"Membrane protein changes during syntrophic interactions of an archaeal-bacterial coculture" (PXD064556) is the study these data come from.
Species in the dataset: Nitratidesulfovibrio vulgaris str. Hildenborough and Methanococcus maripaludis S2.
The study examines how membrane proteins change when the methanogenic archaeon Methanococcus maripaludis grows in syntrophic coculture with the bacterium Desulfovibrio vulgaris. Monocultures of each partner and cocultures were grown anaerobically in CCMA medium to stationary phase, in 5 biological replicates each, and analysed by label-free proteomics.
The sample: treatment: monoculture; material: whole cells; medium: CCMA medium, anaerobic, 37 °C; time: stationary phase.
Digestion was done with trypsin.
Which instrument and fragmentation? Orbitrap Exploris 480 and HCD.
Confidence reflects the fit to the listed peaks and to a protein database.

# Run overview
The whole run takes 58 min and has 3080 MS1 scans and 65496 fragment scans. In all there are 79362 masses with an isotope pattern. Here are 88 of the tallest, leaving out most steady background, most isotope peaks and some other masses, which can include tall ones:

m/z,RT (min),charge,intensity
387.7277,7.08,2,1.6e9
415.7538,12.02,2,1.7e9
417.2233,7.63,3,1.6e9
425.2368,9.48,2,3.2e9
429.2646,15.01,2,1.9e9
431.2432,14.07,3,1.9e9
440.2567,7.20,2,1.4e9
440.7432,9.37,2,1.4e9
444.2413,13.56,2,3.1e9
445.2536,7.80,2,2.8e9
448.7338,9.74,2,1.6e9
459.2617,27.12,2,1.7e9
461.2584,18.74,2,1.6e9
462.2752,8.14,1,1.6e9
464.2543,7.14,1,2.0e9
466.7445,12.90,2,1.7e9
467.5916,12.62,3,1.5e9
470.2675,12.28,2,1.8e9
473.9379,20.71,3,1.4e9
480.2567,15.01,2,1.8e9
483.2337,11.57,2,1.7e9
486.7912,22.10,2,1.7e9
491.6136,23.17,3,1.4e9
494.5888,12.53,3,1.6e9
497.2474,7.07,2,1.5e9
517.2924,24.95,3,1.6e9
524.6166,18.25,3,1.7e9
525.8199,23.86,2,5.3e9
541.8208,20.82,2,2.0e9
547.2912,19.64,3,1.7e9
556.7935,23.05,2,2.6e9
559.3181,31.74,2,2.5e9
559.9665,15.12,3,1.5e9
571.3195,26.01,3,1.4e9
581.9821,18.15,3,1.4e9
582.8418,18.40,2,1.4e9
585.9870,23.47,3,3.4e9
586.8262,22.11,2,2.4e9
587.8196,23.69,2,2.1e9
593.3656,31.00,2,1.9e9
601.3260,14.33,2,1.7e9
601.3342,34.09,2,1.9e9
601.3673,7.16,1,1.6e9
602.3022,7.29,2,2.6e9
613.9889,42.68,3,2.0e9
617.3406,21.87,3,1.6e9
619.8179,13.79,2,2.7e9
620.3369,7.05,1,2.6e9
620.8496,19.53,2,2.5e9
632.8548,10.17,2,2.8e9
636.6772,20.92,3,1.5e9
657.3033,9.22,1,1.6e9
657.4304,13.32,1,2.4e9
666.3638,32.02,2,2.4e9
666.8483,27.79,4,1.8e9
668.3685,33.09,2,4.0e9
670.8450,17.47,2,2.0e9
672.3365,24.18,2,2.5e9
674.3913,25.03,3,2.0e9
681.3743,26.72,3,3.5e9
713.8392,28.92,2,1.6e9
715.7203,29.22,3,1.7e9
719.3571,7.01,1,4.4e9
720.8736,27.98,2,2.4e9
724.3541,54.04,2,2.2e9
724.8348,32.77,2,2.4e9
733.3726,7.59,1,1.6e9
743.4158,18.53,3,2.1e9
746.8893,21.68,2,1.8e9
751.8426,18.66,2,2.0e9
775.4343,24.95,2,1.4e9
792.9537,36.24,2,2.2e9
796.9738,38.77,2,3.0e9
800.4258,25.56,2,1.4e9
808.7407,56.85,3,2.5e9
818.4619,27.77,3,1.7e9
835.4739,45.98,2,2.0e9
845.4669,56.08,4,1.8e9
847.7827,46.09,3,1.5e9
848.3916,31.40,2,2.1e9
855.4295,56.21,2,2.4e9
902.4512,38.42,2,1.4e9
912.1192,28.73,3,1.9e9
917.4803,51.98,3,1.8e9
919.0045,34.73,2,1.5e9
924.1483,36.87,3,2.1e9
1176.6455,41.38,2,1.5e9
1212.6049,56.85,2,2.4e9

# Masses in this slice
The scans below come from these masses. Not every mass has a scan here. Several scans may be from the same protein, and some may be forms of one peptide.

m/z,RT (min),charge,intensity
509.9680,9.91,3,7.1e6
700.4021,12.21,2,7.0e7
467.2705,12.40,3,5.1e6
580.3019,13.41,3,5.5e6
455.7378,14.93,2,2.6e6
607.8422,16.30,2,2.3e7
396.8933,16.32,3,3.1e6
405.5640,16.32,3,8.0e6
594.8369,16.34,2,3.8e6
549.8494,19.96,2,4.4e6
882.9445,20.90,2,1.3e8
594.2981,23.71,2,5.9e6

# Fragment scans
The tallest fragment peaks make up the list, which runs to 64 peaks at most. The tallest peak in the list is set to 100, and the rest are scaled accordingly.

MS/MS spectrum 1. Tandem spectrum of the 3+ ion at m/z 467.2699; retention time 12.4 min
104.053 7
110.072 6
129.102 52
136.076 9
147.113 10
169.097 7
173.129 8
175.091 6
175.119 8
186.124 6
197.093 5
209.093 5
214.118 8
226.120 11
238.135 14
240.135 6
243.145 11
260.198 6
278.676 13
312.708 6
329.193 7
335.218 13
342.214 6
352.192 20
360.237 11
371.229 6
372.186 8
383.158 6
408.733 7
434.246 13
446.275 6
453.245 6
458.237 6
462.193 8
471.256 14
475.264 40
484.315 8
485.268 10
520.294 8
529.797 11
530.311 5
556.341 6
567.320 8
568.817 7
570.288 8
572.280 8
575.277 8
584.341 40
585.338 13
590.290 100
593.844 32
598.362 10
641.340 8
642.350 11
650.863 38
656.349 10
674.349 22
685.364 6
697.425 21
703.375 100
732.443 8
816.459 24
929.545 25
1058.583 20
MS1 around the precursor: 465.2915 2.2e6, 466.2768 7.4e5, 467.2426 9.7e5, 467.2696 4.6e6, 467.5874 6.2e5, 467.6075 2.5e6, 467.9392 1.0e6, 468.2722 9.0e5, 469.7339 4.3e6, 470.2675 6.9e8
Plausible peptides:
* VNKELIIDDRGK (confident)
Identified fragments:
129.102 y1-18
147.113 y1
186.124 a2
197.093 b2-17
214.118 b2
238.135 y4^2+
243.145 NK internal
342.214 b3
352.192 y6^2+
360.237 y3
371.229 KEL internal
372.186 NKE internal
408.733 y7^2+
434.246 y11^3+
453.245 b4-18
458.237 y4-17
471.256 b4
475.264 y4
484.315 KELI internal
529.797 y9^2+
567.320 b5-17
572.280 y5-18
584.341 b5
590.290 y5
593.844 y10^2+
642.350 y11-17^2+
650.863 y11^2+
685.364 y6-18
697.425 b6
703.375 y6
816.459 y7
929.545 y8
1058.583 y9

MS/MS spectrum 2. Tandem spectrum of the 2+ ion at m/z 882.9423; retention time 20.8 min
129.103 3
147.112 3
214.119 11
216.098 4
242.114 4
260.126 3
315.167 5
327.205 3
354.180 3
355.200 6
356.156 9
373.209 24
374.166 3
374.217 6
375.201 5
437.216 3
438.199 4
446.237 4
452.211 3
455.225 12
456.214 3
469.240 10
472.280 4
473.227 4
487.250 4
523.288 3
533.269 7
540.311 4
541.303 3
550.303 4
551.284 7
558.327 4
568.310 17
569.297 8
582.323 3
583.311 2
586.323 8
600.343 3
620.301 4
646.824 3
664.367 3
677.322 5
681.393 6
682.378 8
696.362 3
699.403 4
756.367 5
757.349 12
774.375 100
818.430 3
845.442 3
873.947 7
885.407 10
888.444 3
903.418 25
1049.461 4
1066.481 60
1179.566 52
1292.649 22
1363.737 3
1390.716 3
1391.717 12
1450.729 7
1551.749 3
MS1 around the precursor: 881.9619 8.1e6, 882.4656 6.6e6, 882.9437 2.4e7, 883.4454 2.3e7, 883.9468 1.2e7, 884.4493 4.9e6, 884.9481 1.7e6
Plausible peptides:
* VNTGTIIYEPGSSANNK (confident)
Identified fragments:
129.103 y1-18
147.112 y1
214.119 b2
216.098 NT internal
242.114 PGS internal
260.126 TGT internal
315.167 b3
354.180 b4-18
373.209 TGTI internal
374.166 NTGT internal
375.201 y3
446.237 y4
452.211 y9^2+
455.225 b5-18
456.214 b5-17
533.269 y5
558.327 a6
568.310 b6-18
569.297 b6-17
586.323 b6
620.301 y6
646.824 y12^2+
677.322 y7
681.393 b7-18
682.378 b7-17
699.403 b7
756.367 y8-18
757.349 y8-17
774.375 y8
845.442 b8-17
873.947 parent-18^2+
885.407 y9-18
903.418 y9
1049.461 y10-17
1066.481 y10
1179.566 y11
1292.649 y12
1450.729 y14

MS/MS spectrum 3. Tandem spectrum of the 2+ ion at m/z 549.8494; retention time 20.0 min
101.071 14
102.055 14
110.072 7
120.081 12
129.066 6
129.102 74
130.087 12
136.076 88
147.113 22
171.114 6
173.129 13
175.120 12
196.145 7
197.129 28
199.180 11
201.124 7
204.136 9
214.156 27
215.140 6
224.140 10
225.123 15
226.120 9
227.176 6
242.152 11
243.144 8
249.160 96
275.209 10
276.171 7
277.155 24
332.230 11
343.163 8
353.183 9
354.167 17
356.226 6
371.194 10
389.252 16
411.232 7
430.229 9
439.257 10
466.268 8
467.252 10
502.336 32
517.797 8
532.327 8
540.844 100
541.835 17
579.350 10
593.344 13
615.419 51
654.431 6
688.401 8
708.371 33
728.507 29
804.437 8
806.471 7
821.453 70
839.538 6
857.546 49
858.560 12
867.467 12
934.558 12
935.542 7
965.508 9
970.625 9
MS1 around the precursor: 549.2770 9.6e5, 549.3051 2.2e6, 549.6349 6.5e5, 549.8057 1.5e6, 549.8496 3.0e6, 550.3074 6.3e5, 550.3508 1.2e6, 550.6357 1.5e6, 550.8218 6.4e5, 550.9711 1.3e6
Plausible peptides:
* QLEIILNKK (confident)
Identified fragments:
101.071 a1
102.055 imm E
129.102 y1-18
130.087 y1-17
147.113 y1
199.180 II-28 internal
214.156 a2
224.140 b2-18
225.123 b2-17
227.176 II internal
242.152 b2
243.144 NK internal
275.209 y2
353.183 b3-18
354.167 b3-17
371.194 b3
389.252 y3
466.268 b4-18
467.252 b4-17
502.336 y4
540.844 parent-18^2+
579.350 b5-18
615.419 y5
728.507 y6
806.471 b7-18
839.538 y7-18
857.546 y7
970.625 y8
Looks chimeric with: YIIDNFKGK (2+, m/z 549.31): y2 204.136, b2 277.155, y3 332.230, y5 593.344, y6 708.371, y7 821.453

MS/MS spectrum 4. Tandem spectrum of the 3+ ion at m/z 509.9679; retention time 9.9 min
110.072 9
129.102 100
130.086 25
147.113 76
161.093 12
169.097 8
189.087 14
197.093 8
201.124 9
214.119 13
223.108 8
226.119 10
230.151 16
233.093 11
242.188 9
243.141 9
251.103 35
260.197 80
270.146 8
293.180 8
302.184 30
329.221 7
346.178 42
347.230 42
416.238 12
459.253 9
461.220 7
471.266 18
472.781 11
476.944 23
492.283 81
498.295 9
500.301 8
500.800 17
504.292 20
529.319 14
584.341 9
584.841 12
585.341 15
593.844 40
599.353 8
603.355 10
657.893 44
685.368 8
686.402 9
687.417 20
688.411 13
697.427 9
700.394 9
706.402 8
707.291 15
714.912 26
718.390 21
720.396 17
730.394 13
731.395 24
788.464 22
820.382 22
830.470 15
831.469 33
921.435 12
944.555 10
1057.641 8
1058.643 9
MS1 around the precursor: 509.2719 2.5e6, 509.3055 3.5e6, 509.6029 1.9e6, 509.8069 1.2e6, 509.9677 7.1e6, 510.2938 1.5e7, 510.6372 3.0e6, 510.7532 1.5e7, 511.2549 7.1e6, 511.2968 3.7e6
Relative to scan 1, the neutral mass is about 128.09 Da heavier. The peaks in common include that scan's b2, b5, b6 and y1. Shifted by that mass, divided by the ion's charge: that scan's y4 to 603.355 (y5 here), y4^2+ to 302.184 (y5^2+ here), y5 to 718.390 (y6 here), y6 to 831.469 (y7 here), y6^2+ to 416.238 (y7^2+ here).
Plausible peptides:
* VNKELIIDDRGKK (confident)
Identified fragments:
129.102 y1-18
130.086 y1-17
147.113 y1
197.093 b2-17
214.119 b2
293.180 y5-18^2+
302.184 y5^2+
416.238 y7^2+
472.781 y8^2+
476.944 y12^3+
504.292 parent-17^3+
529.319 y9^2+
584.341 b5
584.841 y10-18^2+
585.341 y10-18^2+ iso1
593.844 y10^2+
603.355 y5
657.893 y11^2+
697.427 b6
706.402 y12-17^2+
714.912 y12^2+
718.390 y6
831.469 y7
944.555 y8
1057.641 y9
1058.643 y9 iso1

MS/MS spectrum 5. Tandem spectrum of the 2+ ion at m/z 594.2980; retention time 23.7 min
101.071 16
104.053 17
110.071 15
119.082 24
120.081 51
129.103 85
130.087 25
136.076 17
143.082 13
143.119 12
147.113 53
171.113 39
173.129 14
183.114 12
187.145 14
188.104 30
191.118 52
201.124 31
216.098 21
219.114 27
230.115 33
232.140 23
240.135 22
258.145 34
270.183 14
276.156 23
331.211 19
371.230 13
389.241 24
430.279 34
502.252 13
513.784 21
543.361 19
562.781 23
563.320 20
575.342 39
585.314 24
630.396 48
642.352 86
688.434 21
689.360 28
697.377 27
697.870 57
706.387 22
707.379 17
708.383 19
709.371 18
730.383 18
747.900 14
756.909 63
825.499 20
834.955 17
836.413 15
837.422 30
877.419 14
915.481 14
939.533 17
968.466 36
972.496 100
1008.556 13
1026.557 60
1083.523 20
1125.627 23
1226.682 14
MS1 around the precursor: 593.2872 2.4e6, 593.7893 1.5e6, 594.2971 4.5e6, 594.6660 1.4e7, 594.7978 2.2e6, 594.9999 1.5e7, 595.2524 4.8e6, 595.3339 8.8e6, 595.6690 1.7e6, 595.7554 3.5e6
Plausible peptides: no peptide assigned

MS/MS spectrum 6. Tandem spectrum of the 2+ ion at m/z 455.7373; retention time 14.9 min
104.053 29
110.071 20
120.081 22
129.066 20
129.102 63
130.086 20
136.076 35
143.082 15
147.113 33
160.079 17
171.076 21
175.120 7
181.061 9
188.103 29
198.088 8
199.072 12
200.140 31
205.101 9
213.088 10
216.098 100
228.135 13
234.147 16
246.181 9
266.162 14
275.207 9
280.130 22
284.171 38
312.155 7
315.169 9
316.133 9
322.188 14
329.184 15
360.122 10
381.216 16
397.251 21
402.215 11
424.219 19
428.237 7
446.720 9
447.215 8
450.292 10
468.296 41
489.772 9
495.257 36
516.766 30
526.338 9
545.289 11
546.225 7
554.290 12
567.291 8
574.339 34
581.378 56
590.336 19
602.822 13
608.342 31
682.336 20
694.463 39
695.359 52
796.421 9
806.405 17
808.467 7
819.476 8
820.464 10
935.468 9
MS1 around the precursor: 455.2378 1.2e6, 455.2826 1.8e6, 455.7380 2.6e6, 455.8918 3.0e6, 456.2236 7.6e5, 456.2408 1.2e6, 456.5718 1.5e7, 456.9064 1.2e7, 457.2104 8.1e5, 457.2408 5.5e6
Plausible peptides:
* NTSINFSK (confident)
Identified fragments:
120.081 imm F
129.102 y1-18
130.086 y1-17
147.113 y1
188.103 a2
198.088 b2-18
199.072 b2-17
216.098 b2
234.147 y2
315.169 SIN internal
381.216 y3
495.257 y4
590.336 y5-18
608.342 y5
796.421 y7

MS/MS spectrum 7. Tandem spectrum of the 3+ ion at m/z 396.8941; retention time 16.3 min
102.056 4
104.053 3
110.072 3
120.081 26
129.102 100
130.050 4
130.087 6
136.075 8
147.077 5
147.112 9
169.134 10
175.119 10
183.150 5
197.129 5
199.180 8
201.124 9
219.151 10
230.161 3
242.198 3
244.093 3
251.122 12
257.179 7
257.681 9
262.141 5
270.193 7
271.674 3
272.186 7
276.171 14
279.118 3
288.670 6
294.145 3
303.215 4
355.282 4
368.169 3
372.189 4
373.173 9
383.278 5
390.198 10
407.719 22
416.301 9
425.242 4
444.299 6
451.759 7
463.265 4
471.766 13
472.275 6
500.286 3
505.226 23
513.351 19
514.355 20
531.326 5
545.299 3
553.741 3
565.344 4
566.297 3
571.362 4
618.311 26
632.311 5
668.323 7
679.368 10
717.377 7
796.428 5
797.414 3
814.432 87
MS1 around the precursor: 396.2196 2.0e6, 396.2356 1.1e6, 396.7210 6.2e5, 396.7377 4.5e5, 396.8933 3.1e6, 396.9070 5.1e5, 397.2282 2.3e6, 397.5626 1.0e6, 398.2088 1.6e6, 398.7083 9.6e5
Plausible peptides:
* VFKPVLDQDK (confident)
Identified fragments:
120.081 imm F
129.102 y1-18
130.087 y1-17
147.112 y1
169.134 PV-28 internal
197.129 PV internal
219.151 a2
244.093 DQ internal
262.141 y2
276.171 FK internal
372.189 y3-18
373.173 y3-17
390.198 y3
407.719 y7^2+
425.242 PVLD internal
471.766 y8^2+
505.226 y4
545.299 y9^2+
571.362 b5
618.311 y5
668.323 PVLDQD internal
717.377 y6
796.428 y7-18
797.414 y7-17
814.432 y7

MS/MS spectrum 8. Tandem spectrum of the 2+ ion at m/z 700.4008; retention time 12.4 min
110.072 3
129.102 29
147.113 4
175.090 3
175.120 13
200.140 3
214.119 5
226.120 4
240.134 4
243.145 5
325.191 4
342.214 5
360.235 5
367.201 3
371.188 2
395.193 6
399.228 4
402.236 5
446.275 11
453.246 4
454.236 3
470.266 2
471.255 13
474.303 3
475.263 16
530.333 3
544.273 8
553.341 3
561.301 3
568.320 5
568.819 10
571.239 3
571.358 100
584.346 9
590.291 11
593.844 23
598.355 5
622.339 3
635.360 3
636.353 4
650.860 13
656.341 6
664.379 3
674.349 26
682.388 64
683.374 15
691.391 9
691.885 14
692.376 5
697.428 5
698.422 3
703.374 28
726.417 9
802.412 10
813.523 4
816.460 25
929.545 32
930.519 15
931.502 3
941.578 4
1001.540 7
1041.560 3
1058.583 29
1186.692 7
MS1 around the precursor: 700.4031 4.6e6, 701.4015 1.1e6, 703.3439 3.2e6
Same neutral mass as scan 1, in a different charge state and at about the same time. The peaks in common include scan 1's y4, y5, y6, y7, y8, y9, y10^2+ and y11^2+.
Plausible peptides:
* VNKELIIDDRGK (confident)
Identified fragments:
129.102 y1-18
147.113 y1
214.119 b2
325.191 b3-17
342.214 b3
360.235 y3
453.246 b4-18
454.236 b4-17
471.255 b4
475.263 y4
584.346 b5
590.291 y5
593.844 y10^2+
650.860 y11^2+
691.391 parent-18^2+
691.885 parent-17^2+
697.428 b6
703.374 y6
816.460 y7
929.545 y8
1041.560 y9-17
1058.583 y9
1186.692 y10
Looks chimeric with: MAEGAQLAVKPSAK (2+, m/z 700.88): y4 402.236, y5 530.333, y8 813.523, y9 941.578

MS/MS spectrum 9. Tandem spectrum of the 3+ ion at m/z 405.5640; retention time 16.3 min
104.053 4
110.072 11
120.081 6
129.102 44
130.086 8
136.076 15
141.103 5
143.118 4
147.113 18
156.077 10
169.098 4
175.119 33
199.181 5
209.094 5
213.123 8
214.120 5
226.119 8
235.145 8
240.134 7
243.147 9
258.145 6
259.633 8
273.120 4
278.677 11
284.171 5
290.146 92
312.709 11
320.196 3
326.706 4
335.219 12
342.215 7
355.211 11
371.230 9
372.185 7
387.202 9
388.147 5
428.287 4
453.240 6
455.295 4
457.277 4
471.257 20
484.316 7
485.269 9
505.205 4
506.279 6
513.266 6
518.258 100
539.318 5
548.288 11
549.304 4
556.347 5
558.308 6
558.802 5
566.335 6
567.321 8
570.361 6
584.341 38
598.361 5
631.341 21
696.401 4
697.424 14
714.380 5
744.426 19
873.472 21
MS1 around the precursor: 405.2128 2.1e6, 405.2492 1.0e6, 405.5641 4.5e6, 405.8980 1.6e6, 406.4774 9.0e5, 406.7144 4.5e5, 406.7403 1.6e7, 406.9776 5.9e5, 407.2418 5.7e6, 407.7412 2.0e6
Compared with scan 8, this peptide measures about 185.12 Da lighter. Shared peaks include scan 8's b2, b3, b4, b5 and b6. Shifted by that mass: scan 8's y3 to 175.119 (y1 here), y4 to 290.146 (y2 here), y6 to 518.258 (y4 here), y7 to 631.341 (y5 here), y8 to 744.426 (y6 here).
Plausible peptides:
* VNKELIIDDR (confident)
Identified fragments:
175.119 y1
214.120 b2
240.134 KE-18 internal
243.147 NK internal
258.145 KE internal
259.633 y4^2+
273.120 y2-17
290.146 y2
342.215 b3
371.230 KEL internal
372.185 NKE internal
388.147 y3-17
471.257 b4
484.316 KELI internal
518.258 y4
549.304 y9-18^2+
556.347 a5
558.308 y9^2+
566.335 b5-18
584.341 b5
631.341 y5
697.424 b6
744.426 y6
873.472 y7

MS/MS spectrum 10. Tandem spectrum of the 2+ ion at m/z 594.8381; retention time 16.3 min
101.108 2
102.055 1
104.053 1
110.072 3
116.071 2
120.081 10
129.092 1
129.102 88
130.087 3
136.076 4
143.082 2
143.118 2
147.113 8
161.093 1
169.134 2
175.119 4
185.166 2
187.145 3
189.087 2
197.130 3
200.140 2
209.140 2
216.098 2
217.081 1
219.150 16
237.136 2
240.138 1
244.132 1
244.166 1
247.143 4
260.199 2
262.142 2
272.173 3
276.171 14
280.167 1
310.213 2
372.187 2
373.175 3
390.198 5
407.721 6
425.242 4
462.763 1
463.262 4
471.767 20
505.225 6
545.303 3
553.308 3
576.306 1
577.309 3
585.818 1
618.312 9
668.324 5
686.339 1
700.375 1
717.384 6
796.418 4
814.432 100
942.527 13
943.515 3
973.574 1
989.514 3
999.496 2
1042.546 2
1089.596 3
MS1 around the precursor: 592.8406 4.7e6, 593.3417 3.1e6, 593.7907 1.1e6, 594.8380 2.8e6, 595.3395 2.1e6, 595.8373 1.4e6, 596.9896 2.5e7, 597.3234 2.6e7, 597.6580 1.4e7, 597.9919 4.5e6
The same neutral mass as scan 7, at another charge and at about the same time. Shared peaks include scan 7's y3, y4, y5, y6, y7, y7^2+, y8^2+ and y9^2+.
Plausible peptides:
* VFKPVLDQDK (confident)
Identified fragments:
101.108 imm K
120.081 imm F
129.102 y1-18
130.087 y1-17
147.113 y1
169.134 PV-28 internal
197.130 PV internal
219.150 a2
244.132 y2-18
247.143 b2
262.142 y2
276.171 FK internal
310.213 PVL internal
372.187 y3-18
373.175 y3-17
390.198 y3
407.721 y7^2+
425.242 PVLD internal
462.763 y8-18^2+
463.262 y8-17^2+
471.767 y8^2+
505.225 y4
545.303 y9^2+
618.312 y5
668.324 PVLDQD internal
717.384 y6
796.418 y7-18
814.432 y7
942.527 y8
1042.546 b9
1089.596 y9

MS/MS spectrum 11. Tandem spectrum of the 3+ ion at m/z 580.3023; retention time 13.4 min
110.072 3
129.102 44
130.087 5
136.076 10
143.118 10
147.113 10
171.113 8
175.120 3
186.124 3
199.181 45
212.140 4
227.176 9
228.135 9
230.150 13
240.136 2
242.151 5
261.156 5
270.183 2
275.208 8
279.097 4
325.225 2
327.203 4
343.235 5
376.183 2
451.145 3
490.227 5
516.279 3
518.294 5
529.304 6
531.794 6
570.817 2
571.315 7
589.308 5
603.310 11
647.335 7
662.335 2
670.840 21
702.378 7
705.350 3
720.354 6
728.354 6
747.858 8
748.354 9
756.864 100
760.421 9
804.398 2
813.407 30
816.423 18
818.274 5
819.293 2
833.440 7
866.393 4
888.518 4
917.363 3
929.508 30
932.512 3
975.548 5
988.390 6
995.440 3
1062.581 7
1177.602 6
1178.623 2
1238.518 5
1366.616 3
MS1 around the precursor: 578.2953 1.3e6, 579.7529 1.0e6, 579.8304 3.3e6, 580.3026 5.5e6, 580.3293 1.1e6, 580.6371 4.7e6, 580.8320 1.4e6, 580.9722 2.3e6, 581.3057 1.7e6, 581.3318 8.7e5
Plausible peptides:
* IIGDYDSSKIENEKK (confident)
Identified fragments:
129.102 y1-18
130.087 y1-17
136.076 imm Y
143.118 IG-28 internal
147.113 y1
171.113 IG internal
199.181 a2
227.176 b2
275.208 y2
279.097 DY internal
451.145 GDYD internal
518.294 y4
531.794 y9^2+
589.308 y10^2+
647.335 y5
670.840 y11^2+
728.354 y12^2+
747.858 y13-18^2+
748.354 y13-17^2+
756.864 y13^2+
760.421 y6
804.398 y14-18^2+
813.407 y14^2+
888.518 y7
975.548 y8
1062.581 y9
1177.602 y10

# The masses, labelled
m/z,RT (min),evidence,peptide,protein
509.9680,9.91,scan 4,VNKELIIDDRGKK,SAM (And some other nucleotide) binding motif (Q6LXH6)
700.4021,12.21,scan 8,VNKELIIDDRGK,SAM (And some other nucleotide) binding motif (Q6LXH6)
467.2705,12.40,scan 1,VNKELIIDDRGK,SAM (And some other nucleotide) binding motif (Q6LXH6)
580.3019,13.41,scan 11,IIGDYDSSKIENEKK,rad50
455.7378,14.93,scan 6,NTSINFSK,rad50
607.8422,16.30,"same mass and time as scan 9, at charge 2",VNKELIIDDR,SAM (And some other nucleotide) binding motif (Q6LXH6)
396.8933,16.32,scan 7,VFKPVLDQDK,porD
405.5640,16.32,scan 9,VNKELIIDDR,SAM (And some other nucleotide) binding motif (Q6LXH6)
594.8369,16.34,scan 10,VFKPVLDQDK,porD
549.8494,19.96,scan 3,QLEIILNKK,rad50
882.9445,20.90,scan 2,VNTGTIIYEPGSSANNK,porD
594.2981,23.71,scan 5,unlabelled,-

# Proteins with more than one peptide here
- Scans 1, 4, 8 and 9: 3 peptides of SAM (And some other nucleotide) binding motif (MMP1375, Q6LXH6). These scans cover residues 2-14 of its 292 residues.
- Scans 2, 7 and 10: 2 peptides of Pyruvate synthase subunit PorD (porD, Q6LX46). These scans cover residues 2-18 and 24-33 of its 85 residues.
- Scans 3, 6 and 11: 3 peptides of DNA double-strand break repair Rad50 ATPase (rad50, P62134). These scans cover residues 16-23, 533-541 and 641-655 of its 993 residues.